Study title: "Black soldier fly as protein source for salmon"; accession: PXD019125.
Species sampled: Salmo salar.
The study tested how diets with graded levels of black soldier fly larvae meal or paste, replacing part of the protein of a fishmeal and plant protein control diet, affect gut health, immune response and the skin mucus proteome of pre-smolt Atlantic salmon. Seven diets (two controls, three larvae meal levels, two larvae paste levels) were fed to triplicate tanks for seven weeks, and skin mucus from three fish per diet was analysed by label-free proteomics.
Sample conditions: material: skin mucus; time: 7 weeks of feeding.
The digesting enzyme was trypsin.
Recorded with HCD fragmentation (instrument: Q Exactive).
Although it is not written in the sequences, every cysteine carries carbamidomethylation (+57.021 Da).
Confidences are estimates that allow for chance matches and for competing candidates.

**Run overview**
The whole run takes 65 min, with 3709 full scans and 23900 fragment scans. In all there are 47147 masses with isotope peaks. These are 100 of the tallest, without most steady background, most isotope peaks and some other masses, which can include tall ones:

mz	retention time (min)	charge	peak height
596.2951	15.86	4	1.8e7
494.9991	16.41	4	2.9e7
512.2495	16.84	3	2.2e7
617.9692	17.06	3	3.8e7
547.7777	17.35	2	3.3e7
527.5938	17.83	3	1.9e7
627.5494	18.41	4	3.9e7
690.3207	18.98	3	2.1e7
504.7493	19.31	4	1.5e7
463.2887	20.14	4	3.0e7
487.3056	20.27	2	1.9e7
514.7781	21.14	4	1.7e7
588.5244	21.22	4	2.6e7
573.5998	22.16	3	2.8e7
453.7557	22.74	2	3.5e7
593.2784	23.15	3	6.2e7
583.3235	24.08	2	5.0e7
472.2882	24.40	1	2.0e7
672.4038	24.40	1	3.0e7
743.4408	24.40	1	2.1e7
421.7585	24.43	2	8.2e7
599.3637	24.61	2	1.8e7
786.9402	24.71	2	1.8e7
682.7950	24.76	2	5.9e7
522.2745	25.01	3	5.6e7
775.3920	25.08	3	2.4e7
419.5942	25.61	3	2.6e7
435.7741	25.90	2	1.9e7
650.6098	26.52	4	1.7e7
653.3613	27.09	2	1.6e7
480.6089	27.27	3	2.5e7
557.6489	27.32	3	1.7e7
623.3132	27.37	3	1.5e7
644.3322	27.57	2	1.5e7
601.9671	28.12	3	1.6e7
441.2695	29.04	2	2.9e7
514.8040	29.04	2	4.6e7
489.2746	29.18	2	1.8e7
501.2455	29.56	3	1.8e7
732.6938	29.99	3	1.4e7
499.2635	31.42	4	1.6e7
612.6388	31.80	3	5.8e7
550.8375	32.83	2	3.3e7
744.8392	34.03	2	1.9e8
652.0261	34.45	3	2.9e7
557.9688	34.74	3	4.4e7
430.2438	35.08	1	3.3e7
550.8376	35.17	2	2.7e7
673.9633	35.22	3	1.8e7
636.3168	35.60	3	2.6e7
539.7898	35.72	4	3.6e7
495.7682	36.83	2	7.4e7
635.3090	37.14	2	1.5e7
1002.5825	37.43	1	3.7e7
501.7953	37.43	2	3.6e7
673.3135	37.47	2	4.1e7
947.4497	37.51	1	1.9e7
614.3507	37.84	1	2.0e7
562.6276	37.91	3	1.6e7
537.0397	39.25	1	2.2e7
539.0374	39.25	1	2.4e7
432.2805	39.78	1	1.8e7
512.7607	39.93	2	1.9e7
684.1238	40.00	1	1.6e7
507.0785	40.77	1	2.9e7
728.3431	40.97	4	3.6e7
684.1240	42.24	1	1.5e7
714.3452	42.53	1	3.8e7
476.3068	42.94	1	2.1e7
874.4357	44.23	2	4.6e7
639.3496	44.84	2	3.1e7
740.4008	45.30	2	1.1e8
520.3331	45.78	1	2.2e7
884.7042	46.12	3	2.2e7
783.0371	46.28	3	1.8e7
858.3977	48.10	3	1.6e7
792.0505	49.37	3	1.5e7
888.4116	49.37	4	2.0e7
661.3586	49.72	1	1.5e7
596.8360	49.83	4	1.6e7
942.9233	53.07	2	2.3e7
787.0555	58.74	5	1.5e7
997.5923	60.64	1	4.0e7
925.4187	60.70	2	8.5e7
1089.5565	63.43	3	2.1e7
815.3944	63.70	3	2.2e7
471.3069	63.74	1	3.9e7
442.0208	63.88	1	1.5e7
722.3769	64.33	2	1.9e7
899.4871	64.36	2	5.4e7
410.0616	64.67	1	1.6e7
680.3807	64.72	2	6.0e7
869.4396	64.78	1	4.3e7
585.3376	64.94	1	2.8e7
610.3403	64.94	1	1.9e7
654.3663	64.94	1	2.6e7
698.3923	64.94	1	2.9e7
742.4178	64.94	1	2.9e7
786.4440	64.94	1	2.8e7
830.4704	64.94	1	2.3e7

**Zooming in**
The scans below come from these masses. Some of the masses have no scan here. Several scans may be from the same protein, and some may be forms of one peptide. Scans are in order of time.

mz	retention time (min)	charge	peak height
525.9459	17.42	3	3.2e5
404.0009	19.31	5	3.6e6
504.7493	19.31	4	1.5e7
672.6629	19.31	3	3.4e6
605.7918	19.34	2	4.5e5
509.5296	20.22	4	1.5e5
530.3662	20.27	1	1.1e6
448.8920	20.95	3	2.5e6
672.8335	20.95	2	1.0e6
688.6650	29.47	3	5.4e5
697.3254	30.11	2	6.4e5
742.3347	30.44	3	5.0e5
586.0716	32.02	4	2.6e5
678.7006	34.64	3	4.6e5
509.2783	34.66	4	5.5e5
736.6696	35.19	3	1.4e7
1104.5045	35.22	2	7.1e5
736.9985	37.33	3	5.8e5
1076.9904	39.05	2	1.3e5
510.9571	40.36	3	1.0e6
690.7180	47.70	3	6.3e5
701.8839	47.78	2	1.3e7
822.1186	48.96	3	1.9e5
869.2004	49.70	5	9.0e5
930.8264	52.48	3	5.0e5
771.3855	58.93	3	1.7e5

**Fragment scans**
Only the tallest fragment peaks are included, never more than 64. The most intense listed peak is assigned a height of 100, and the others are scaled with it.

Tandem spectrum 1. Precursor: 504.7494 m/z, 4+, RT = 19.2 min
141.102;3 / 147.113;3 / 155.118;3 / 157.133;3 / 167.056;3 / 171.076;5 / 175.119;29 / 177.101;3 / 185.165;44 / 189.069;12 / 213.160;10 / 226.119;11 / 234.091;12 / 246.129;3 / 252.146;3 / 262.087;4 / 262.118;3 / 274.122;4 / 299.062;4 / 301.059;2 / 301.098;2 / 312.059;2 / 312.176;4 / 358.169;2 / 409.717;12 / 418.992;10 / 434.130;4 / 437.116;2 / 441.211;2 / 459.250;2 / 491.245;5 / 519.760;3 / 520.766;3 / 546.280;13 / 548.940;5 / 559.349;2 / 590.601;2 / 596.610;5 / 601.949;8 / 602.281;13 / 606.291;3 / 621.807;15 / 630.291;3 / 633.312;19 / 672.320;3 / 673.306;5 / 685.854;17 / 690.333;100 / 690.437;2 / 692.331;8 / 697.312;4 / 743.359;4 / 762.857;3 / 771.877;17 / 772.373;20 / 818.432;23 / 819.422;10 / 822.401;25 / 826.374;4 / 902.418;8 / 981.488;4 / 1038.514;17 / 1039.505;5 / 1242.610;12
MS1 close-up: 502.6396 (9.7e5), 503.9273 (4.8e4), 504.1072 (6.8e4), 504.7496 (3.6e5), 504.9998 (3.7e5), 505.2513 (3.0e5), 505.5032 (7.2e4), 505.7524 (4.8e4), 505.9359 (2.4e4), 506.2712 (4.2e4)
Suggested sequence: VLCTGDKGFGYKGSSFHR
Probability: 0.99
Source protein: Peptidyl-prolyl cis-trans isomerase (ppia1, B5DG94)
Marked peaks:
141.102;3 = ? / 147.113;3 = ? / 155.118;3 = ? / 157.133;3 = ? / 167.056;3 = ? / 171.076;5 = ? / 175.119;29 = y1 / 177.101;3 = ? / 185.165;44 = a2 / 189.069;12 = ? / 213.160;10 = b2 / 226.119;11 = ? / 234.091;12 = internal CT-CO / 246.129;3 = internal LC-CO / 252.146;3 = ? / 262.087;4 = internal CT / 262.118;3 = internal GFG / 274.122;4 = internal LC / 299.062;4 = ? / 301.059;2 = ? / 301.098;2 = ? / 312.059;2 = ? / 312.176;4 = y2 / 358.169;2 = ? / 409.717;12 = y7^2+ / 418.992;10 = ? / 434.130;4 = ? / 437.116;2 = ? / 441.211;2 = ? / 459.250;2 = y3 / 491.245;5 = y8^2+ / 519.760;3 = y9^2+ / 520.766;3 = ? / 546.280;13 = y4 / 548.940;5 = ? / 559.349;2 = ? / 590.601;2 = ? / 596.610;5 = ? / 601.949;8 = y16^3+ / 602.281;13 = y16^3+ isotope / 606.291;3 = ? / 621.807;15 = y11^2+ / 630.291;3 = ? / 633.312;19 = y5 / 672.320;3 = y6-H2O / 673.306;5 = y6-NH3 / 685.854;17 = y12^2+ / 690.333;100 = y6 / 690.437;2 = ? / 692.331;8 = b13^2+ / 697.312;4 = ? / 743.359;4 = y13^2+ / 762.857;3 = ? / 771.877;17 = y14^2+ / 772.373;20 = y14^2+ isotope / 818.432;23 = y7 / 819.422;10 = ? / 822.401;25 = y15^2+ / 826.374;4 = ? / 902.418;8 = y16^2+ / 981.488;4 = y8 / 1038.514;17 = y9 / 1039.505;5 = ? / 1242.610;12 = y11

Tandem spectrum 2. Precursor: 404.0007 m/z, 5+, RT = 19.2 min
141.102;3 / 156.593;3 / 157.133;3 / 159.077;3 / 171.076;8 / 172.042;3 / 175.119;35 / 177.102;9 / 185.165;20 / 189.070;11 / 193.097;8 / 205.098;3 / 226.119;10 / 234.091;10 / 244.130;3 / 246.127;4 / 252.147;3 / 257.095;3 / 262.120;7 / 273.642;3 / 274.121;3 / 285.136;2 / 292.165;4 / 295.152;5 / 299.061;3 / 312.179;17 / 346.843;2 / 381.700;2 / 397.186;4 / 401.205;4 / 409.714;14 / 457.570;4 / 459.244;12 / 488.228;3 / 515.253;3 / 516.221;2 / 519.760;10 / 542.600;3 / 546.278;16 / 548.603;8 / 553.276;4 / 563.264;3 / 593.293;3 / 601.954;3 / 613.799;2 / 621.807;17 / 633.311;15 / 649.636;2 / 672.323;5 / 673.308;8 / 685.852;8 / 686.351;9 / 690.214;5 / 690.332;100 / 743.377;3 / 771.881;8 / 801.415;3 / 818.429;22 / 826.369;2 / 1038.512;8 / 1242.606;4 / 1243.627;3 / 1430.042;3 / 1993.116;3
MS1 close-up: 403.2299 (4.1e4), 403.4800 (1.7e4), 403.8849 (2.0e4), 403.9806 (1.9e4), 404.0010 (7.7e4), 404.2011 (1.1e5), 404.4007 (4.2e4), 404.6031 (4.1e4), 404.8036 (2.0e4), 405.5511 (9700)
Same neutral mass as scan 1, at another charge and at about the same time. Recurring here: scan 1's y7^2+, y9, y9^2+, y11, y11^2+, y12^2+, y14^2+ and y16^3+.
Suggested sequence: VLCTGDKGFGYKGSSFHR
Probability: 0.99
Source protein: Peptidyl-prolyl cis-trans isomerase (ppia1, B5DG94)
Marked peaks:
141.102;3 = ? / 156.593;3 = y2^2+ / 157.133;3 = ? / 159.077;3 = internal TG / 171.076;8 = ? / 172.042;3 = ? / 175.119;35 = y1 / 177.102;9 = internal GF-CO / 185.165;20 = a2 / 189.070;11 = ? / 193.097;8 = ? / 205.098;3 = internal GF / 226.119;10 = ? / 234.091;10 = ? / 244.130;3 = internal DK / 246.127;4 = internal LC-CO / 252.147;3 = ? / 257.095;3 = ? / 262.120;7 = internal GFG / 273.642;3 = y4^2+ / 274.121;3 = internal LC / 285.136;2 = internal FH / 292.165;4 = internal YK / 295.152;5 = y2-NH3 / 299.061;3 = ? / 312.179;17 = y2 / 346.843;2 = y9^3+ / 381.700;2 = ? / 397.186;4 = ? / 401.205;4 = y7-NH3^2+ / 409.714;14 = y7^2+ / 457.570;4 = y12^3+ / 459.244;12 = y3 / 488.228;3 = ? / 515.253;3 = ? / 516.221;2 = ? / 519.760;10 = y9^2+ / 542.600;3 = ? / 546.278;16 = y4 / 548.603;8 = y15^3+ / 553.276;4 = ? / 563.264;3 = ? / 593.293;3 = y10^2+ / 601.954;3 = y16^3+ / 613.799;2 = ? / 621.807;17 = y11^2+ / 633.311;15 = y5 / 649.636;2 = ? / 672.323;5 = y6-H2O / 673.308;8 = y6-NH3 / 685.852;8 = y12^2+ / 686.351;9 = y12^2+ isotope / 690.214;5 = ? / 690.332;100 = y6 / 743.377;3 = ? / 771.881;8 = y14^2+ / 801.415;3 = ? / 818.429;22 = y7 / 826.369;2 = ? / 1038.512;8 = y9 / 1242.606;4 = y11 / 1243.627;3 = ? / 1430.042;3 = ? / 1993.116;3 = ?

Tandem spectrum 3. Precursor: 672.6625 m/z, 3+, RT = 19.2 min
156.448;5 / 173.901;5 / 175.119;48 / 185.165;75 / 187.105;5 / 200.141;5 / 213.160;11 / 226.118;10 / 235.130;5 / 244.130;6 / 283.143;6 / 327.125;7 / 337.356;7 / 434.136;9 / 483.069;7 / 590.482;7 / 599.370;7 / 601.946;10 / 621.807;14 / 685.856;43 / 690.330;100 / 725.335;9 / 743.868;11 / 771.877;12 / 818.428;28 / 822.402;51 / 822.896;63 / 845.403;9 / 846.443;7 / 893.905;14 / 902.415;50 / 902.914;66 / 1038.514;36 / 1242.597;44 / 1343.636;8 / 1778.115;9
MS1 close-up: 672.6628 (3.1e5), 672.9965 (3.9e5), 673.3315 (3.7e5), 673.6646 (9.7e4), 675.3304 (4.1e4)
The same neutral mass as scan 2, at another charge and at about the same time. Recurring here: scan 2's y6, y7, y9, y11, y11^2+, y12^2+, y14^2+ and y16^3+.
Suggested sequence: VLCTGDKGFGYKGSSFHR
Probability: 0.99
Source protein: Peptidyl-prolyl cis-trans isomerase (ppia1, B5DG94)
Marked peaks:
156.448;5 = ? / 173.901;5 = ? / 175.119;48 = y1 / 185.165;75 = a2 / 187.105;5 = ? / 200.141;5 = ? / 213.160;11 = b2 / 226.118;10 = ? / 235.130;5 = ? / 244.130;6 = internal DK / 283.143;6 = ? / 327.125;7 = ? / 337.356;7 = ? / 434.136;9 = internal CTGD / 483.069;7 = ? / 590.482;7 = ? / 599.370;7 = ? / 601.946;10 = y16^3+ / 621.807;14 = y11^2+ / 685.856;43 = y12^2+ / 690.330;100 = y6 / 725.335;9 = ? / 743.868;11 = ? / 771.877;12 = y14^2+ / 818.428;28 = y7 / 822.402;51 = y15^2+ / 822.896;63 = ? / 845.403;9 = ? / 846.443;7 = ? / 893.905;14 = y16-NH3^2+ / 902.415;50 = y16^2+ / 902.914;66 = y16^2+ isotope / 1038.514;36 = y9 / 1242.597;44 = y11 / 1343.636;8 = ? / 1778.115;9 = ?

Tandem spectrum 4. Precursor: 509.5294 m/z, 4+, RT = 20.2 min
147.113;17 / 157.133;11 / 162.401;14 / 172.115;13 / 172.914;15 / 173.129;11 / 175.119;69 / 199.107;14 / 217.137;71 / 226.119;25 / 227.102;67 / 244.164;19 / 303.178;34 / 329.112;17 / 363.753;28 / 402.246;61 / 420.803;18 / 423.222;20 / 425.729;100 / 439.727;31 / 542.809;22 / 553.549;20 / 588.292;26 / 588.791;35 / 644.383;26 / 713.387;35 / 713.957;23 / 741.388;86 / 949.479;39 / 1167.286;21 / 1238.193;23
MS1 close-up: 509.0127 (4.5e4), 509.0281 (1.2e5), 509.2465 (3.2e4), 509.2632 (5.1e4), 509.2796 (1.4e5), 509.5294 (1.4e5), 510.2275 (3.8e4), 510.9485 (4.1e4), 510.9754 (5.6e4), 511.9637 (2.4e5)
Suggested sequence: IDRLDGAHAPELTNKVQR with an M+2 precursor
Probability: 0.90
Source protein: Glutaredoxin 3 isoform X1 (LOC106577336, A0ABM3CAM6)
Marked peaks:
147.113;17 = ? / 157.133;11 = ? / 162.401;14 = ? / 172.115;13 = ? / 172.914;15 = ? / 173.129;11 = ? / 175.119;69 = y1 / 199.107;14 = ? / 217.137;71 = ? / 226.119;25 = ? / 227.102;67 = ? / 244.164;19 = ? / 303.178;34 = y2 / 329.112;17 = ? / 363.753;28 = ? / 402.246;61 = y3 / 420.803;18 = ? / 423.222;20 = ? / 425.729;100 = ? / 439.727;31 = b8^2+ / 542.809;22 = y9^2+ / 553.549;20 = ? / 588.292;26 = b11^2+ / 588.791;35 = b11^2+ isotope / 644.383;26 = y5 / 713.387;35 = ? / 713.957;23 = ? / 741.388;86 = b7 / 949.479;39 = b9 / 1167.286;21 = ? / 1238.193;23 = ?

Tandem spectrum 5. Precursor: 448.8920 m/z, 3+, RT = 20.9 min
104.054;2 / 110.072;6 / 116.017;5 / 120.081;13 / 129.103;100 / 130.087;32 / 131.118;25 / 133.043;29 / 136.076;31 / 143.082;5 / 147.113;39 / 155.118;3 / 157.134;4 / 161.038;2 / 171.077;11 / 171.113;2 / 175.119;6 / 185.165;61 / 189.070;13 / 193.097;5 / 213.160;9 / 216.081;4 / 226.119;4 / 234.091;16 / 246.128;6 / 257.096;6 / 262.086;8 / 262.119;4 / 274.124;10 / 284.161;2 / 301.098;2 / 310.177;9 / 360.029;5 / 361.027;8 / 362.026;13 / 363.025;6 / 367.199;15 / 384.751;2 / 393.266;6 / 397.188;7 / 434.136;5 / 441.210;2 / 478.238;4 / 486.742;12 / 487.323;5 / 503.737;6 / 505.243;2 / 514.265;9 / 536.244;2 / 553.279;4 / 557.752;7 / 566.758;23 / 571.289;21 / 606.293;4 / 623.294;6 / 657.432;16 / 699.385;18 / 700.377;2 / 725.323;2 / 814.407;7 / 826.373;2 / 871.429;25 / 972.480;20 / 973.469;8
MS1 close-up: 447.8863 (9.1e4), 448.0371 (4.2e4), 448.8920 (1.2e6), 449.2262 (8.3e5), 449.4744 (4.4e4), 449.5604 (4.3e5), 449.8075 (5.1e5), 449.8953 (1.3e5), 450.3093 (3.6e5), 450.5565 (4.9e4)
Against scan 3, this peptide measures about 671.31 Da lighter. Recurring here: scan 3's b2. Shifted by that mass, divided by the ion's charge: that scan's y7 to 147.113 (y1 here), y9 to 367.199 (y3 here), y11 to 571.289 (y5 here), y15^2+ to 486.742 (y9^2+ here), y16^2+ to 566.758 (y10^2+ here).
Suggested sequence: VLCTGDKGFGYK
Probability: 0.99
Source protein: Peptidyl-prolyl cis-trans isomerase (ppia1, B5DG94)
Marked peaks:
104.054;2 = ? / 110.072;6 = ? / 116.017;5 = ? / 120.081;13 = imm. F / 129.103;100 = y1-H2O / 130.087;32 = y1-NH3 / 131.118;25 = ? / 133.043;29 = imm. C(cam) / 136.076;31 = imm. Y / 143.082;5 = ? / 147.113;39 = y1 / 155.118;3 = ? / 157.134;4 = ? / 161.038;2 = ? / 171.077;11 = ? / 171.113;2 = ? / 175.119;6 = ? / 185.165;61 = a2 / 189.070;13 = ? / 193.097;5 = ? / 213.160;9 = b2 / 216.081;4 = ? / 226.119;4 = ? / 234.091;16 = internal CT-CO / 246.128;6 = internal LC-CO / 257.096;6 = ? / 262.086;8 = internal CT / 262.119;4 = internal GFG / 274.124;10 = internal LC / 284.161;2 = ? / 301.098;2 = ? / 310.177;9 = y2 / 360.029;5 = ? / 361.027;8 = ? / 362.026;13 = ? / 363.025;6 = ? / 367.199;15 = y3 / 384.751;2 = ? / 393.266;6 = ? / 397.188;7 = ? / 434.136;5 = internal CTGD / 441.210;2 = ? / 478.238;4 = y9-NH3^2+ / 486.742;12 = y9^2+ / 487.323;5 = ? / 503.737;6 = ? / 505.243;2 = ? / 514.265;9 = y4 / 536.244;2 = ? / 553.279;4 = ? / 557.752;7 = y10-H2O^2+ / 566.758;23 = y10^2+ / 571.289;21 = y5 / 606.293;4 = ? / 623.294;6 = y11^2+ / 657.432;16 = ? / 699.385;18 = y6 / 700.377;2 = ? / 725.323;2 = ? / 814.407;7 = y7 / 826.373;2 = ? / 871.429;25 = y8 / 972.480;20 = y9 / 973.469;8 = ?

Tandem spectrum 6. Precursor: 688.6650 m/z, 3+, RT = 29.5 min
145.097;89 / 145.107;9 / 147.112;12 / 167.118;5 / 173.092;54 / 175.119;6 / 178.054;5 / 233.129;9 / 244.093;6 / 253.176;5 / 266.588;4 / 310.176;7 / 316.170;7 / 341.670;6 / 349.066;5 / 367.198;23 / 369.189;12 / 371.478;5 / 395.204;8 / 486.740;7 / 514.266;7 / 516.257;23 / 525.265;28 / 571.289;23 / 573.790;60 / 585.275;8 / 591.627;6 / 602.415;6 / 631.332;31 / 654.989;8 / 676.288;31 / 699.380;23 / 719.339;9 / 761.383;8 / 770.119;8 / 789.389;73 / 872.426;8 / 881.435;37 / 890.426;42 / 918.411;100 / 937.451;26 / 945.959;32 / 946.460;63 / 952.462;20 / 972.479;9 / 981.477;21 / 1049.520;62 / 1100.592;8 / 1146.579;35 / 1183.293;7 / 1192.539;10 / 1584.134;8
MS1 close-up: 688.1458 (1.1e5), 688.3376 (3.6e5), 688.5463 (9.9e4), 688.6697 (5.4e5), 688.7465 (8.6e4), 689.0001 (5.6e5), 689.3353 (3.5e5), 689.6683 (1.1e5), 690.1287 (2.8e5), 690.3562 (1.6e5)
Suggested sequence: TAENFRVLCTGDKGFGYK with an M+1 precursor
Probability: 0.90
Source protein: Peptidyl-prolyl cis-trans isomerase (ppia1, B5DG94)
Marked peaks:
145.097;89 = a2 / 145.107;9 = ? / 147.112;12 = y1 / 167.118;5 = ? / 173.092;54 = b2 / 175.119;6 = ? / 178.054;5 = ? / 233.129;9 = ? / 244.093;6 = ? / 253.176;5 = ? / 266.588;4 = ? / 310.176;7 = y2 / 316.170;7 = ? / 341.670;6 = ? / 349.066;5 = ? / 367.198;23 = y3 / 369.189;12 = ? / 371.478;5 = ? / 395.204;8 = ? / 486.740;7 = y9^2+ / 514.266;7 = y4 / 516.257;23 = ? / 525.265;28 = ? / 571.289;23 = y5 / 573.790;60 = ? / 585.275;8 = ? / 591.627;6 = ? / 602.415;6 = ? / 631.332;31 = ? / 654.989;8 = ? / 676.288;31 = ? / 699.380;23 = y6 / 719.339;9 = b6 / 761.383;8 = ? / 770.119;8 = ? / 789.389;73 = ? / 872.426;8 = y15-H2O^2+ / 881.435;37 = y15^2+ / 890.426;42 = ? / 918.411;100 = ? / 937.451;26 = y16-NH3^2+ / 945.959;32 = y16^2+ / 946.460;63 = y16^2+ isotope / 952.462;20 = ? / 972.479;9 = y9 / 981.477;21 = y17^2+ / 1049.520;62 = ? / 1100.592;8 = ? / 1146.579;35 = ? / 1183.293;7 = ? / 1192.539;10 = ? / 1584.134;8 = ?

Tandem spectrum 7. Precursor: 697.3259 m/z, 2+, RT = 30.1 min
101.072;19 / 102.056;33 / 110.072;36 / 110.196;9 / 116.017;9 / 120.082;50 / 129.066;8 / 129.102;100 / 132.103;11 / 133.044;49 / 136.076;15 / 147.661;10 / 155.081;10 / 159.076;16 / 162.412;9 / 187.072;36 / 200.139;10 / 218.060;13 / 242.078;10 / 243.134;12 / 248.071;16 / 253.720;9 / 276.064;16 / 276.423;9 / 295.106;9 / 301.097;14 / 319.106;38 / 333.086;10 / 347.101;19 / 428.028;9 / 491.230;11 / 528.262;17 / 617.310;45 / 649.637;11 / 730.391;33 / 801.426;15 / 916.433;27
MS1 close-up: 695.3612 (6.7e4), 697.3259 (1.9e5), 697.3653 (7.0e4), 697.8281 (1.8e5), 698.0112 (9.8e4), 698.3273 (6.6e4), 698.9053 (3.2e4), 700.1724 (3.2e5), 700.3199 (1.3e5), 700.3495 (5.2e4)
Suggested sequence: CSAKVAIADCGEL
Probability: 0.99
Source protein: Peptidyl-prolyl cis-trans isomerase (ppia1, B5DG94)
Marked peaks:
101.072;19 = ? / 102.056;33 = imm. E / 110.072;36 = ? / 110.196;9 = ? / 116.017;9 = ? / 120.082;50 = ? / 129.066;8 = ? / 129.102;100 = ? / 132.103;11 = y1 / 133.044;49 = a1 / 136.076;15 = ? / 147.661;10 = ? / 155.081;10 = ? / 159.076;16 = ? / 162.412;9 = ? / 187.072;36 = ? / 200.139;10 = ? / 218.060;13 = ? / 242.078;10 = ? / 243.134;12 = y2-H2O / 248.071;16 = b2 / 253.720;9 = ? / 276.064;16 = ? / 276.423;9 = ? / 295.106;9 = ? / 301.097;14 = b3-H2O / 319.106;38 = b3 / 333.086;10 = internal DCG / 347.101;19 = internal ADC / 428.028;9 = ? / 491.230;11 = ? / 528.262;17 = b5-H2O / 617.310;45 = b6 / 649.637;11 = ? / 730.391;33 = b7 / 801.426;15 = b8 / 916.433;27 = ?

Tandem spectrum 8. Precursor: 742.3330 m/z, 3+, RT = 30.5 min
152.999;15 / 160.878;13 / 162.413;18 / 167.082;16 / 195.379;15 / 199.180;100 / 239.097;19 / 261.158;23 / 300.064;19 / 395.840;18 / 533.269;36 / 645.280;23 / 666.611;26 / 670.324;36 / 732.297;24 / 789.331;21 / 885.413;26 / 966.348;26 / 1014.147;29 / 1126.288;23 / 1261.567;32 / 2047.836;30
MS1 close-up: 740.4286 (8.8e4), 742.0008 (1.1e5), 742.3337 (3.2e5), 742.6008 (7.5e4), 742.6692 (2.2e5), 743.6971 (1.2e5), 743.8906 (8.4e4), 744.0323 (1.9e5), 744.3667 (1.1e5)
Suggested sequence: IIPGFM(ox)CQGGDFTNHNGTGGK with an M+1 precursor
Probability: 0.75
Could also be: IIP(ox)GFMCQGGDFTNHNGTGGK with an M+1 precursor 0.05
Source protein: Peptidyl-prolyl cis-trans isomerase (ppia1, B5DG94)
Marked peaks (first sequence):
152.999;15 = ? / 160.878;13 = ? / 162.413;18 = ? / 167.082;16 = ? / 195.379;15 = ? / 199.180;100 = a2 / 239.097;19 = ? / 261.158;23 = y3 / 300.064;19 = ? / 395.840;18 = ? / 533.269;36 = y6 / 645.280;23 = ? / 666.611;26 = y19^3+ / 670.324;36 = y7 / 732.297;24 = ? / 789.331;21 = ? / 885.413;26 = y9 / 966.348;26 = ? / 1014.147;29 = ? / 1126.288;23 = ? / 1261.567;32 = y13 / 2047.836;30 = ?

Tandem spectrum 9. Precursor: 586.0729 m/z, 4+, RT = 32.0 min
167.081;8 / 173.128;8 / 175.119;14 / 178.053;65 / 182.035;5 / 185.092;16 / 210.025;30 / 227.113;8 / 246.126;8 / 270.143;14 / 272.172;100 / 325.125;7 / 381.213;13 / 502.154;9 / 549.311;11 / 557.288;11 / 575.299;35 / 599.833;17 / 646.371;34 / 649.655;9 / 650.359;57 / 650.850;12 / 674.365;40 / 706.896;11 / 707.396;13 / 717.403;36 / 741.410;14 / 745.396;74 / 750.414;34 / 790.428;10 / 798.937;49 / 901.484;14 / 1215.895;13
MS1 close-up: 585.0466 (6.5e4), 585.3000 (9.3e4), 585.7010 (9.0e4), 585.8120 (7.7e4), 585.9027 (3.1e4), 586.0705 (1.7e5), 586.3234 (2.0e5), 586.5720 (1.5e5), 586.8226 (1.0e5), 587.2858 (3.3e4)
Suggested sequence: SRPFSVAPSLTTTTALGPREPR
Probability: 0.90
Source protein: LIM domain and actin-binding protein 1 isoform X1 (LOC106565453, A0A1S3LC69)
Marked peaks:
167.081;8 = internal PS-H2O / 173.128;8 = ? / 175.119;14 = y1 / 178.053;65 = ? / 182.035;5 = ? / 185.092;16 = internal PS / 210.025;30 = ? / 227.113;8 = b2-NH3 / 246.126;8 = ? / 270.143;14 = ? / 272.172;100 = y2 / 325.125;7 = ? / 381.213;13 = ? / 502.154;9 = ? / 549.311;11 = y10^2+ / 557.288;11 = b5-H2O / 575.299;35 = b5 / 599.833;17 = y11^2+ / 646.371;34 = a6 / 649.655;9 = ? / 650.359;57 = y12^2+ / 650.850;12 = ? / 674.365;40 = b6 / 706.896;11 = y13^2+ / 707.396;13 = y13^2+ isotope / 717.403;36 = a7 / 741.410;14 = y14-H2O^2+ / 745.396;74 = b7 / 750.414;34 = y14^2+ / 790.428;10 = y15-NH3^2+ / 798.937;49 = y15^2+ / 901.484;14 = ? / 1215.895;13 = ?

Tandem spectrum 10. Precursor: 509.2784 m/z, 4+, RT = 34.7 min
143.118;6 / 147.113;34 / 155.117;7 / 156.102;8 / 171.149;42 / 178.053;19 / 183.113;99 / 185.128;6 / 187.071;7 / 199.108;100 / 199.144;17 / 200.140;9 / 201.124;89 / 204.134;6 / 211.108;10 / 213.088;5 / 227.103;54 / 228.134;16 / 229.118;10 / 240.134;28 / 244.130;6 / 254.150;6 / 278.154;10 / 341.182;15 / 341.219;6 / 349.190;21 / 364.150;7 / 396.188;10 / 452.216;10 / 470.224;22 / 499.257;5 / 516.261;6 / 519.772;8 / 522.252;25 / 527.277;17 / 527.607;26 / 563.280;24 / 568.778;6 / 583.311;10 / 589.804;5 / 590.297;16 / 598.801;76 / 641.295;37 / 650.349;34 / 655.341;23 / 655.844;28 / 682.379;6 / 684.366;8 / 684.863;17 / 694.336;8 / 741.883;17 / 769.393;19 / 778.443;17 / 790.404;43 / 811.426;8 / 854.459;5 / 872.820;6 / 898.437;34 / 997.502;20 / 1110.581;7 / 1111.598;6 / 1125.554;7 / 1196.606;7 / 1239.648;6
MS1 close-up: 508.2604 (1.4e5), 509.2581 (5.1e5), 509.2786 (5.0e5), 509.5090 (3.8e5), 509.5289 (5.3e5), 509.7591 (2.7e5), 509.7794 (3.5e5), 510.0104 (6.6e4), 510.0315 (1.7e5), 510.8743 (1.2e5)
Suggested sequence: VVEGLNIIASMEKKGSSSGK
Probability: 0.99
Source protein: Peptidyl-prolyl cis-trans isomerase (ppia1, B5DG94)
Marked peaks:
143.118;6 = ? / 147.113;34 = y1 / 155.117;7 = ? / 156.102;8 = ? / 171.149;42 = a2 / 178.053;19 = ? / 183.113;99 = ? / 185.128;6 = ? / 187.071;7 = ? / 199.108;100 = ? / 199.144;17 = b2 / 200.140;9 = ? / 201.124;89 = ? / 204.134;6 = y2 / 211.108;10 = ? / 213.088;5 = ? / 227.103;54 = ? / 228.134;16 = ? / 229.118;10 = ? / 240.134;28 = ? / 244.130;6 = ? / 254.150;6 = ? / 278.154;10 = ? / 341.182;15 = ? / 341.219;6 = internal LNI / 349.190;21 = ? / 364.150;7 = ? / 396.188;10 = ? / 452.216;10 = ? / 470.224;22 = ? / 499.257;5 = ? / 516.261;6 = ? / 519.772;8 = y10^2+ / 522.252;25 = y6 / 527.277;17 = ? / 527.607;26 = ? / 563.280;24 = y11^2+ / 568.778;6 = ? / 583.311;10 = ? / 589.804;5 = y12-H2O^2+ / 590.297;16 = ? / 598.801;76 = y12^2+ / 641.295;37 = ? / 650.349;34 = y7 / 655.341;23 = y13^2+ / 655.844;28 = y13^2+ isotope / 682.379;6 = ? / 684.366;8 = b13-NH3^2+ / 684.863;17 = ? / 694.336;8 = ? / 741.883;17 = ? / 769.393;19 = ? / 778.443;17 = y8 / 790.404;43 = ? / 811.426;8 = ? / 854.459;5 = ? / 872.820;6 = ? / 898.437;34 = ? / 997.502;20 = ? / 1110.581;7 = b11-NH3 / 1111.598;6 = ? / 1125.554;7 = y11 / 1196.606;7 = y12 / 1239.648;6 = ?

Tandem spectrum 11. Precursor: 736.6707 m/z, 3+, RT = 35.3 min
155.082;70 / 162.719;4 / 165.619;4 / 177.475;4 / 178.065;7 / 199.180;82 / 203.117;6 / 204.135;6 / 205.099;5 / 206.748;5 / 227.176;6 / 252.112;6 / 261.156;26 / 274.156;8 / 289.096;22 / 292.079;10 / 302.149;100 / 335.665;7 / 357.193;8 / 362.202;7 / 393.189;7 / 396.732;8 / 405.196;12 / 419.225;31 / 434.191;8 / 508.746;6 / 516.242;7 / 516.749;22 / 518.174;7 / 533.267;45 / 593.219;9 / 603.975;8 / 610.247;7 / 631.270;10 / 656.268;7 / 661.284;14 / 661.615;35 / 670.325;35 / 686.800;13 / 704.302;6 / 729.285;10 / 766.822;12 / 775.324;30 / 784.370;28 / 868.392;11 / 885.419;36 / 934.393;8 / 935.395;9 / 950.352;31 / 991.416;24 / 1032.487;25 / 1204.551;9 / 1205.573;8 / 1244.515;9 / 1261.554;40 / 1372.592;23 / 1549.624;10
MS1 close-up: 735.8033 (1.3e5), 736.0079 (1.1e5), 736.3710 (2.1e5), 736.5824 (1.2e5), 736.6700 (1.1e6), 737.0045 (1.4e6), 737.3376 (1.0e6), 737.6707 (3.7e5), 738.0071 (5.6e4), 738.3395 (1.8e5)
Suggested sequence: IIPGFMCQGGDFTNHNGTGGK
Probability: 0.99
Source protein: Peptidyl-prolyl cis-trans isomerase (ppia1, B5DG94)
Marked peaks:
155.082;70 = internal PG / 162.719;4 = ? / 165.619;4 = ? / 177.475;4 = ? / 178.065;7 = ? / 199.180;82 = a2 / 203.117;6 = ? / 204.135;6 = y2 / 205.099;5 = ? / 206.748;5 = ? / 227.176;6 = b2 / 252.112;6 = ? / 261.156;26 = y3 / 274.156;8 = ? / 289.096;22 = internal CQ / 292.079;10 = internal MC / 302.149;100 = internal PGF / 335.665;7 = y7^2+ / 357.193;8 = ? / 362.202;7 = y4 / 393.189;7 = ? / 396.732;8 = ? / 405.196;12 = ? / 419.225;31 = y5 / 434.191;8 = ? / 508.746;6 = ? / 516.242;7 = y6-NH3 / 516.749;22 = y10^2+ / 518.174;7 = ? / 533.267;45 = y6 / 593.219;9 = internal PGFMC / 603.975;8 = ? / 610.247;7 = ? / 631.270;10 = ? / 656.268;7 = ? / 661.284;14 = y19^3+ / 661.615;35 = ? / 670.325;35 = y7 / 686.800;13 = y14-NH3^2+ / 704.302;6 = ? / 729.285;10 = ? / 766.822;12 = y15-NH3^2+ / 775.324;30 = y15^2+ / 784.370;28 = y8 / 868.392;11 = y9-NH3 / 885.419;36 = y9 / 934.393;8 = ? / 935.395;9 = ? / 950.352;31 = ? / 991.416;24 = y19^2+ / 1032.487;25 = y10 / 1204.551;9 = y12 / 1205.573;8 = ? / 1244.515;9 = y13-NH3 / 1261.554;40 = y13 / 1372.592;23 = y14-NH3 / 1549.624;10 = y15

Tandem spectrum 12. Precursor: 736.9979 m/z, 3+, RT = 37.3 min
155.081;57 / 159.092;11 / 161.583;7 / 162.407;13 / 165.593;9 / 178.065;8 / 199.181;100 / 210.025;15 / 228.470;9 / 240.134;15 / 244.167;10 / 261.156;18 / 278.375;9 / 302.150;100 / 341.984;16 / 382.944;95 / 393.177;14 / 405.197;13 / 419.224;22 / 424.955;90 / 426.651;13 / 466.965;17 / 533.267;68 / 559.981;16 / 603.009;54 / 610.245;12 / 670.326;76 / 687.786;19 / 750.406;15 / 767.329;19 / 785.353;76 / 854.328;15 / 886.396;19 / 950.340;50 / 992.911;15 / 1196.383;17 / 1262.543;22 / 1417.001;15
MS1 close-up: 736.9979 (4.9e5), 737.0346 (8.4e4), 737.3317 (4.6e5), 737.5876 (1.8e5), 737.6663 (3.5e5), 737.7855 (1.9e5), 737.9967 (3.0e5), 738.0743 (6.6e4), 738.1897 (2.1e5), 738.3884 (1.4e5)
Against scan 11, the neutral mass is about 0.98 Da heavier. Recurring here: scan 11's y3, y5, y6 and y7. Moved by the same mass: that scan's y8 to 785.353, y9 to 886.396, y13 to 1262.543.
Suggested sequence: IIPGFMCQGGDFTN(deam)HNGTGGK
Probability: 0.90
Source protein: Peptidyl-prolyl cis-trans isomerase (ppia1, B5DG94)
Marked peaks:
155.081;57 = ? / 159.092;11 = ? / 161.583;7 = ? / 162.407;13 = ? / 165.593;9 = ? / 178.065;8 = ? / 199.181;100 = a2 / 210.025;15 = ? / 228.470;9 = ? / 240.134;15 = ? / 244.167;10 = ? / 261.156;18 = y3 / 278.375;9 = ? / 302.150;100 = internal PGF / 341.984;16 = ? / 382.944;95 = ? / 393.177;14 = y8^2+ / 405.197;13 = ? / 419.224;22 = y5 / 424.955;90 = ? / 426.651;13 = ? / 466.965;17 = ? / 533.267;68 = y6 / 559.981;16 = ? / 603.009;54 = ? / 610.245;12 = ? / 670.326;76 = y7 / 687.786;19 = ? / 750.406;15 = ? / 767.329;19 = y8-H2O / 785.353;76 = y8 / 854.328;15 = ? / 886.396;19 = y9 / 950.340;50 = ? / 992.911;15 = ? / 1196.383;17 = ? / 1262.543;22 = y13 / 1417.001;15 = ?

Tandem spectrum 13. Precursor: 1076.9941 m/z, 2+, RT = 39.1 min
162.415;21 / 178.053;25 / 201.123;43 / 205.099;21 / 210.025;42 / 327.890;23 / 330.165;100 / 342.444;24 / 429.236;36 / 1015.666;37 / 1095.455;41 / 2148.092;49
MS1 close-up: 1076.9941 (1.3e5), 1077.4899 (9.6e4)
Suggested sequence: SIEVICQEVDGEADTTMQK
Probability: 0.60
Source protein: Microtubule-associated protein RP/EB family member 1 (mare1, A0A1S3LJN6), if the peptide is right
Marked peaks:
162.415;21 = ? / 178.053;25 = ? / 201.123;43 = b2 / 205.099;21 = ? / 210.025;42 = ? / 327.890;23 = ? / 330.165;100 = b3 / 342.444;24 = ? / 429.236;36 = b4 / 1015.666;37 = ? / 1095.455;41 = y10 / 2148.092;49 = ?

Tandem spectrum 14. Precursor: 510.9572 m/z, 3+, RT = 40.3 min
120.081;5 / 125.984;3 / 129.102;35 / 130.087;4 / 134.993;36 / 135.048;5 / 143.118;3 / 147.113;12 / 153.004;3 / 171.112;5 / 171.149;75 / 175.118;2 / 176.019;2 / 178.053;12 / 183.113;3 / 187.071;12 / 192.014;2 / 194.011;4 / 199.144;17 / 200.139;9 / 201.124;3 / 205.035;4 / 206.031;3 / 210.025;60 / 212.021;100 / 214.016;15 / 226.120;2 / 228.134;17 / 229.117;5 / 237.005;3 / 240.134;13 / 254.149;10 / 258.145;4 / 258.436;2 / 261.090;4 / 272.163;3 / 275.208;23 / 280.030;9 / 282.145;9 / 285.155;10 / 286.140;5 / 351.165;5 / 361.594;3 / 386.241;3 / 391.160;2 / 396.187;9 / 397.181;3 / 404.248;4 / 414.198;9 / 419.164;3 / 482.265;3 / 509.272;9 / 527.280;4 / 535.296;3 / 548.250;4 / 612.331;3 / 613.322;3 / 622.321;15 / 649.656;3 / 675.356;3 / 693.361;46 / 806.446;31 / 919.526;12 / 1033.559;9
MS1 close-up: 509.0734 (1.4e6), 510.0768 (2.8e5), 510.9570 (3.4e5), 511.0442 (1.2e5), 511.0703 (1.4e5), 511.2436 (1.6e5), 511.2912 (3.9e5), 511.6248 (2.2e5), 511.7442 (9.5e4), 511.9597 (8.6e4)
Compared with scan 10, the neutral mass is about 503.23 Da lighter. Shared peaks include scan 10's b2 and y1. Shifted by that mass: that scan's y8 to 275.208 (y2 here), y11 to 622.321 (y5 here), y12 to 693.361 (y6 here).
Suggested sequence: VVEGLNIIASMEKK
Probability: 0.99
Source protein: Peptidyl-prolyl cis-trans isomerase (ppia1, B5DG94)
Marked peaks:
120.081;5 = ? / 125.984;3 = ? / 129.102;35 = y1-H2O / 130.087;4 = y1-NH3 / 134.993;36 = ? / 135.048;5 = ? / 143.118;3 = ? / 147.113;12 = y1 / 153.004;3 = ? / 171.112;5 = ? / 171.149;75 = a2 / 175.118;2 = ? / 176.019;2 = ? / 178.053;12 = ? / 183.113;3 = ? / 187.071;12 = ? / 192.014;2 = ? / 194.011;4 = ? / 199.144;17 = b2 / 200.139;9 = ? / 201.124;3 = ? / 205.035;4 = ? / 206.031;3 = ? / 210.025;60 = ? / 212.021;100 = ? / 214.016;15 = ? / 226.120;2 = ? / 228.134;17 = ? / 229.117;5 = ? / 237.005;3 = ? / 240.134;13 = ? / 254.149;10 = ? / 258.145;4 = ? / 258.436;2 = ? / 261.090;4 = ? / 272.163;3 = ? / 275.208;23 = y2 / 280.030;9 = ? / 282.145;9 = ? / 285.155;10 = internal GLN / 286.140;5 = internal VEG / 351.165;5 = ? / 361.594;3 = ? / 386.241;3 = y3-H2O / 391.160;2 = ? / 396.187;9 = ? / 397.181;3 = ? / 404.248;4 = y3 / 414.198;9 = internal EGLN / 419.164;3 = ? / 482.265;3 = ? / 509.272;9 = ? / 527.280;4 = ? / 535.296;3 = y4 / 548.250;4 = ? / 612.331;3 = b6 / 613.322;3 = ? / 622.321;15 = y5 / 649.656;3 = ? / 675.356;3 = y6-H2O / 693.361;46 = y6 / 806.446;31 = y7 / 919.526;12 = y8 / 1033.559;9 = y9

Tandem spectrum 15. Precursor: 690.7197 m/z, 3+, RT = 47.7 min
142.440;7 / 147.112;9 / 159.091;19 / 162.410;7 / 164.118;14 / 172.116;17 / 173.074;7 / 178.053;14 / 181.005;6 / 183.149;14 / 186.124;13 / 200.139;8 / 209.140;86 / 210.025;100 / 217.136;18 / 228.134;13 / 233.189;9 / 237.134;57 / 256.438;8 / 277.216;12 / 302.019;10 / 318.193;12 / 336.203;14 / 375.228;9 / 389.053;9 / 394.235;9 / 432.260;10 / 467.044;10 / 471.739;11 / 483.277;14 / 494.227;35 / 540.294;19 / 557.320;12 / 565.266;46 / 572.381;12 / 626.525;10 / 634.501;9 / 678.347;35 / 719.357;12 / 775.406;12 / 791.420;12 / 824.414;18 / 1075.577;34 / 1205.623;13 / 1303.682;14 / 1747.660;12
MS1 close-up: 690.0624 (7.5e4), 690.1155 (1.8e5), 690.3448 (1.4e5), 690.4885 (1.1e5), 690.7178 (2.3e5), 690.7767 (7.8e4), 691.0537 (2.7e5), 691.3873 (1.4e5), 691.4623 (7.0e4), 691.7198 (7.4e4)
Suggested sequence: HVVFGKVVEGLNIIASMEK
Probability: 0.99
Source protein: Peptidyl-prolyl cis-trans isomerase (ppia1, B5DG94)
Marked peaks:
142.440;7 = ? / 147.112;9 = y1 / 159.091;19 = ? / 162.410;7 = ? / 164.118;14 = ? / 172.116;17 = ? / 173.074;7 = ? / 178.053;14 = ? / 181.005;6 = ? / 183.149;14 = ? / 186.124;13 = internal GK / 200.139;8 = internal LN-CO / 209.140;86 = a2 / 210.025;100 = ? / 217.136;18 = ? / 228.134;13 = internal LN / 233.189;9 = ? / 237.134;57 = b2 / 256.438;8 = ? / 277.216;12 = ? / 302.019;10 = ? / 318.193;12 = b3-H2O / 336.203;14 = b3 / 375.228;9 = b7-H2O^2+ / 389.053;9 = ? / 394.235;9 = ? / 432.260;10 = internal VFGK / 467.044;10 = ? / 471.739;11 = ? / 483.277;14 = b4 / 494.227;35 = y4 / 540.294;19 = b5 / 557.320;12 = ? / 565.266;46 = y5 / 572.381;12 = ? / 626.525;10 = ? / 634.501;9 = ? / 678.347;35 = y6 / 719.357;12 = ? / 775.406;12 = ? / 791.420;12 = y7 / 824.414;18 = ? / 1075.577;34 = y10 / 1205.623;13 = ? / 1303.682;14 = y12 / 1747.660;12 = ?

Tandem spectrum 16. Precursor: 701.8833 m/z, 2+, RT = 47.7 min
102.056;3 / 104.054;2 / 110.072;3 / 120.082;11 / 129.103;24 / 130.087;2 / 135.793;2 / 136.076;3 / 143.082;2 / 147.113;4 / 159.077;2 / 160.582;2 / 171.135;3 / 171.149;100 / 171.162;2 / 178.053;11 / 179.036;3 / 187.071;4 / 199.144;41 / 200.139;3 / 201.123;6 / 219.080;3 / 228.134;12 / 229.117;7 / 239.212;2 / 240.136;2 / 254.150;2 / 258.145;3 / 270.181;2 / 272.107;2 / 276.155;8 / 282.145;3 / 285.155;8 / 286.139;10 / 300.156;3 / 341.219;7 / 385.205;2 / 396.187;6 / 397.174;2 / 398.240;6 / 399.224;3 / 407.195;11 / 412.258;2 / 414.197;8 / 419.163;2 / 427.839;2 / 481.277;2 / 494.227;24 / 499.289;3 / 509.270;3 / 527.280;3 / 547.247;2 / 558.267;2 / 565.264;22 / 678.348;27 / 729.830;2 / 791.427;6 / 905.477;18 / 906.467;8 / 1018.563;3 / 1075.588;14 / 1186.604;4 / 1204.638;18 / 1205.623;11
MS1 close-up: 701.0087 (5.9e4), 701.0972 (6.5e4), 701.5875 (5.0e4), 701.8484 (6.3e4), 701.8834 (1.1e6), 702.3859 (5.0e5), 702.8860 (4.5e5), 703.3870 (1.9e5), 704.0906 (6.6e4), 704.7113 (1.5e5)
Relative to scan 14, this peptide measures about 128.10 Da lighter. The peaks in common include that scan's b2 and y1. Shifted by that mass: that scan's y3 to 276.155 (y2 here), y4 to 407.195 (y3 here), y5 to 494.227 (y4 here), y6 to 565.264 (y5 here), y7 to 678.348 (y6 here).
Suggested sequence: VVEGLNIIASMEK
Probability: 0.99
Source protein: Peptidyl-prolyl cis-trans isomerase (ppia1, B5DG94)
Marked peaks:
102.056;3 = imm. E / 104.054;2 = imm. M / 110.072;3 = ? / 120.082;11 = ? / 129.103;24 = y1-H2O / 130.087;2 = y1-NH3 / 135.793;2 = ? / 136.076;3 = ? / 143.082;2 = ? / 147.113;4 = y1 / 159.077;2 = internal AS / 160.582;2 = ? / 171.135;3 = ? / 171.149;100 = a2 / 171.162;2 = ? / 178.053;11 = ? / 179.036;3 = ? / 187.071;4 = internal EG / 199.144;41 = b2 / 200.139;3 = internal LN-CO / 201.123;6 = internal VE-CO / 219.080;3 = internal SM / 228.134;12 = internal LN / 229.117;7 = internal VE / 239.212;2 = ? / 240.136;2 = ? / 254.150;2 = ? / 258.145;3 = y2-H2O / 270.181;2 = ? / 272.107;2 = ? / 276.155;8 = y2 / 282.145;3 = internal EGL-H2O / 285.155;8 = internal GLN / 286.139;10 = internal VEG / 300.156;3 = internal EGL / 341.219;7 = internal LNI / 385.205;2 = b4 / 396.187;6 = ? / 397.174;2 = ? / 398.240;6 = internal GLNI / 399.224;3 = internal VEGL / 407.195;11 = y3 / 412.258;2 = internal NIIA / 414.197;8 = internal EGLN / 419.163;2 = ? / 427.839;2 = ? / 481.277;2 = ? / 494.227;24 = y4 / 499.289;3 = ? / 509.270;3 = ? / 527.280;3 = ? / 547.247;2 = y5-H2O / 558.267;2 = ? / 565.264;22 = y5 / 678.348;27 = y6 / 729.830;2 = ? / 791.427;6 = y7 / 905.477;18 = y8 / 906.467;8 = ? / 1018.563;3 = y9 / 1075.588;14 = y10 / 1186.604;4 = y11-H2O / 1204.638;18 = y11 / 1205.623;11 = ?

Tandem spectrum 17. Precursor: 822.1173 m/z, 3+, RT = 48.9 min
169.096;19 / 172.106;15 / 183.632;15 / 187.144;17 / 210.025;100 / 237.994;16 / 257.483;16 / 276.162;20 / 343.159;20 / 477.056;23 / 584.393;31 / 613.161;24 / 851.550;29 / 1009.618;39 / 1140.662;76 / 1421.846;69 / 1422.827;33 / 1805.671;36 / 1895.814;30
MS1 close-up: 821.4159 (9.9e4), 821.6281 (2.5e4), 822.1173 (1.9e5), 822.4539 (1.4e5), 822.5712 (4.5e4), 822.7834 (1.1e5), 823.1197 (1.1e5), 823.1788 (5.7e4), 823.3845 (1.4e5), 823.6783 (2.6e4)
Suggested sequence: ITSWAQAGLDPAIMGTGPIPAIRK
Probability: 0.60
Source protein: Acetyl-CoA acetyltransferase, cytosolic (THIC, B5X1M6), if the peptide is right
Marked peaks:
169.096;19 = internal PA / 172.106;15 = ? / 183.632;15 = ? / 187.144;17 = a2 / 210.025;100 = ? / 237.994;16 = ? / 257.483;16 = ? / 276.162;20 = ? / 343.159;20 = ? / 477.056;23 = ? / 584.393;31 = y5 / 613.161;24 = ? / 851.550;29 = y8 / 1009.618;39 = y10 / 1140.662;76 = y11 / 1421.846;69 = y14 / 1422.827;33 = ? / 1805.671;36 = ? / 1895.814;30 = ?

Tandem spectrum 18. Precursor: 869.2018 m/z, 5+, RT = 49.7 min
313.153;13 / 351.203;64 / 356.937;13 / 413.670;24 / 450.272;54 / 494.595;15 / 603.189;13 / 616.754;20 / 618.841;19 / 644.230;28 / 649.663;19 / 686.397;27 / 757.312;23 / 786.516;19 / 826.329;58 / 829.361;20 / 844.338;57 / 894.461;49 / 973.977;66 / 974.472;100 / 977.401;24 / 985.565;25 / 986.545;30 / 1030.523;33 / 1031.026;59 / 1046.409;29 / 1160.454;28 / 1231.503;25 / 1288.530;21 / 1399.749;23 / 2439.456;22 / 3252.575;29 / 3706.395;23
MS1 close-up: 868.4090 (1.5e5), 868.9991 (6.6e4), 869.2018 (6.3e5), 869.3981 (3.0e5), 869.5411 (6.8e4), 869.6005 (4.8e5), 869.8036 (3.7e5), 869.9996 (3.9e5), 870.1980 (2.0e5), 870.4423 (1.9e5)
Suggested sequence: HTGMGCLSMANAGPNTN(deam)GSQFFICTANTDWLNGKHVVFGK with an M+1 precursor
Probability: 0.40
Could also be: HTGMGCLSMANAGPNTNGSQFFICTAN(deam)TDWLNGKHVVFGK with an M+1 precursor 0.20; HTGMGCLSMANAGPNTNGSQFFICTANTDWLN(deam)GKHVVFGK with an M+1 precursor 0.15; HTGMGCLSMANAGPN(deam)TNGSQFFICTANTDWLNGKHVVFGK with an M+1 precursor 0.05
Source protein: Peptidyl-prolyl cis-trans isomerase (ppia1, B5DG94), if the peptide is right
Marked peaks (first sequence):
313.153;13 = internal PNT / 351.203;64 = y3 / 356.937;13 = ? / 413.670;24 = b8-H2O^2+ / 450.272;54 = y4 / 494.595;15 = ? / 603.189;13 = ? / 616.754;20 = ? / 618.841;19 = ? / 644.230;28 = b6 / 649.663;19 = y17^3+ / 686.397;27 = y6 / 757.312;23 = b7 / 786.516;19 = ? / 826.329;58 = b8-H2O / 829.361;20 = ? / 844.338;57 = b8 / 894.461;49 = ? / 973.977;66 = y17^2+ / 974.472;100 = y17^2+ isotope / 977.401;24 = ? / 985.565;25 = y9 / 986.545;30 = ? / 1030.523;33 = y18^2+ / 1031.026;59 = y18^2+ isotope / 1046.409;29 = b10 / 1160.454;28 = b11 / 1231.503;25 = b12 / 1288.530;21 = b13 / 1399.749;23 = y12 / 2439.456;22 = ? / 3252.575;29 = ? / 3706.395;23 = ?

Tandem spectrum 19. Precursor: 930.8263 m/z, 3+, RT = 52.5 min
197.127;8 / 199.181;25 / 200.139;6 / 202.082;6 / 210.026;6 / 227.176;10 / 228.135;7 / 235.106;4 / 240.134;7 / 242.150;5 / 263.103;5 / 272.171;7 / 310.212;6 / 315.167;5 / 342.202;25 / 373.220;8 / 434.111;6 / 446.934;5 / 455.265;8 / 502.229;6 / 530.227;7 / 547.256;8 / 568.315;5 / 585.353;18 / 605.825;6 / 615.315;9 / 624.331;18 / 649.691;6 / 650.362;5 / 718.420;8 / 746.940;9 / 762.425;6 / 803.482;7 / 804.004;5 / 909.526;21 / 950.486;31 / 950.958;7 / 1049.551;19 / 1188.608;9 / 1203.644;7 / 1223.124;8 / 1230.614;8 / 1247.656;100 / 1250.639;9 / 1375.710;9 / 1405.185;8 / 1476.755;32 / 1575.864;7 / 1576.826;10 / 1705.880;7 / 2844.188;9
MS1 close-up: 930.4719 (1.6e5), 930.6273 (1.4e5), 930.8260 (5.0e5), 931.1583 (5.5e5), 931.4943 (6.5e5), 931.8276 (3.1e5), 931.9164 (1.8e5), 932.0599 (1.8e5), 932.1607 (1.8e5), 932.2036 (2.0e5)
Suggested sequence: LLDFGNLSNLQVTQPTVGMNFKTPR
Probability: 0.90
Source protein: a variant or close relative of Small ribosomal subunit protein eS17 (RS17, C0H747)
Marked peaks:
197.127;8 = ? / 199.181;25 = a2 / 200.139;6 = internal NL-CO / 202.082;6 = internal SN / 210.026;6 = ? / 227.176;10 = b2 / 228.135;7 = internal NL / 235.106;4 = internal DF-CO / 240.134;7 = ? / 242.150;5 = internal LQ / 263.103;5 = internal DF / 272.171;7 = y2 / 310.212;6 = ? / 315.167;5 = internal NLS / 342.202;25 = b3 / 373.220;8 = y3 / 434.111;6 = ? / 446.934;5 = ? / 455.265;8 = ? / 502.229;6 = ? / 530.227;7 = ? / 547.256;8 = ? / 568.315;5 = ? / 585.353;18 = ? / 605.825;6 = ? / 615.315;9 = ? / 624.331;18 = y11^2+ / 649.691;6 = ? / 650.362;5 = ? / 718.420;8 = ? / 746.940;9 = ? / 762.425;6 = y6 / 803.482;7 = ? / 804.004;5 = ? / 909.526;21 = ? / 950.486;31 = y8 / 950.958;7 = ? / 1049.551;19 = y9 / 1188.608;9 = ? / 1203.644;7 = ? / 1223.124;8 = ? / 1230.614;8 = ? / 1247.656;100 = y11 / 1250.639;9 = ? / 1375.710;9 = y12 / 1405.185;8 = ? / 1476.755;32 = y13 / 1575.864;7 = ? / 1576.826;10 = ? / 1705.880;7 = ? / 2844.188;9 = ?

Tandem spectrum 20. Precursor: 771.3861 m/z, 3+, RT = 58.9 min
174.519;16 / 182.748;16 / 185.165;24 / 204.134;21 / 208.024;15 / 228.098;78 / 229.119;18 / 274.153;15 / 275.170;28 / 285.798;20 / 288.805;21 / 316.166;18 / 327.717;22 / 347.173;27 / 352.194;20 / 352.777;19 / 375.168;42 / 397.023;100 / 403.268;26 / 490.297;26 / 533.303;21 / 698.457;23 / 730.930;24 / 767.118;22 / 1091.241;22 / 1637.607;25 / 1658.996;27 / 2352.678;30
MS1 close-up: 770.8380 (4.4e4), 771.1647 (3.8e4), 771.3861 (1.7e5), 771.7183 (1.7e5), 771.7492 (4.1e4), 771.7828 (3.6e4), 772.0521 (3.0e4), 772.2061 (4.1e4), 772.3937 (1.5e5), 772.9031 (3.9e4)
Suggested sequence: (ac)-ANFVEATSSQQFEDLLSKAGK
Probability: 0.90
Source protein: Glutaredoxin 3 isoform X1 (LOC106577336, A0ABM3CAM6)
Marked peaks:
174.519;16 = ? / 182.748;16 = ? / 185.165;24 = ? / 204.134;21 = y2 / 208.024;15 = ? / 228.098;78 = b2 / 229.119;18 = ? / 274.153;15 = ? / 275.170;28 = y3 / 285.798;20 = ? / 288.805;21 = ? / 316.166;18 = ? / 327.717;22 = ? / 347.173;27 = a3 / 352.194;20 = ? / 352.777;19 = ? / 375.168;42 = b3 / 397.023;100 = ? / 403.268;26 = y4 / 490.297;26 = y5 / 533.303;21 = ? / 698.457;23 = y7-H2O / 730.930;24 = ? / 767.118;22 = ? / 1091.241;22 = ? / 1637.607;25 = ? / 1658.996;27 = ? / 2352.678;30 = ?

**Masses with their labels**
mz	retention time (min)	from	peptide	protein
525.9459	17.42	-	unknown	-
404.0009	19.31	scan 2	VLCTGDKGFGYKGSSFHR	ppia1
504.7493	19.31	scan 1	VLCTGDKGFGYKGSSFHR	ppia1
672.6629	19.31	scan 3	VLCTGDKGFGYKGSSFHR	ppia1
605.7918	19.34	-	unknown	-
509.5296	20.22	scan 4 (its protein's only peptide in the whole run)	IDRLDGAHAPELTNKVQR with an M+2 precursor	Glutaredoxin 3 isoform X1 (A0ABM3CAM6) (rests on one peptide)
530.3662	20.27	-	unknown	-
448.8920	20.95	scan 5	VLCTGDKGFGYK	ppia1
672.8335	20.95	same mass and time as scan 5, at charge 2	VLCTGDKGFGYK	ppia1
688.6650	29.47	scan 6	TAENFRVLCTGDKGFGYK with an M+1 precursor	ppia1
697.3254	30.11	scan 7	CSAKVAIADCGEL	ppia1
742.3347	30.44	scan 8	IIPGFM(ox)CQGGDFTNHNGTGGK with an M+1 precursor (site uncertain)	ppia1
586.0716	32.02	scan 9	SRPFSVAPSLTTTTALGPREPR	LIM domain and actin-binding protein 1 isoform X1 (A0A1S3LC69)
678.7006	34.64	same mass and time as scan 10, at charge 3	VVEGLNIIASMEKKGSSSGK	ppia1
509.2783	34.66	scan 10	VVEGLNIIASMEKKGSSSGK	ppia1
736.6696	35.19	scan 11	IIPGFMCQGGDFTNHNGTGGK	ppia1
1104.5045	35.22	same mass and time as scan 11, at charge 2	IIPGFMCQGGDFTNHNGTGGK	ppia1
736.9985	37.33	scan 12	IIPGFMCQGGDFTN(deam)HNGTGGK	ppia1
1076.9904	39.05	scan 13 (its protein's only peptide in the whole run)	SIEVICQEVDGEADTTMQK (uncertain)	mare1, if the peptide is right (rests on one peptide)
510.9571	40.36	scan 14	VVEGLNIIASMEKK	ppia1
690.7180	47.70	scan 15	HVVFGKVVEGLNIIASMEK	ppia1
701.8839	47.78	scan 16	VVEGLNIIASMEK	ppia1
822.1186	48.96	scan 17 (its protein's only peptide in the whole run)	ITSWAQAGLDPAIMGTGPIPAIRK (uncertain)	THIC, if the peptide is right (rests on one peptide)
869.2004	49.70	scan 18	HTGMGCLSMANAGPNTN(deam)GSQFFICTANTDWLNGKHVVFGK with an M+1 precursor (only a guess)	ppia1, if the peptide is right
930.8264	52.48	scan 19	LLDFGNLSNLQVTQPTVGMNFKTPR	a variant or close relative of RS17
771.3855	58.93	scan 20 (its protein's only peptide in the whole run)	(ac)-ANFVEATSSQQFEDLLSKAGK	Glutaredoxin 3 isoform X1 (A0ABM3CAM6) (rests on one peptide)

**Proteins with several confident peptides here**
- Scans 1, 2, 3, 5, 6, 7, 8, 10, 11, 12, 14, 15 and 16: 9 peptides of Peptidyl-prolyl cis-trans isomerase (ppia1, B5DG94). These scans cover residues 32-76 and 126-164 of its 164 residues. Scan 18 may belong here too.
- Scans 4 and 20: 2 peptides of Glutaredoxin 3 isoform X1 (LOC106577336, A0ABM3CAM6). These scans cover residues 2-22 and 88-105 of its 327 residues.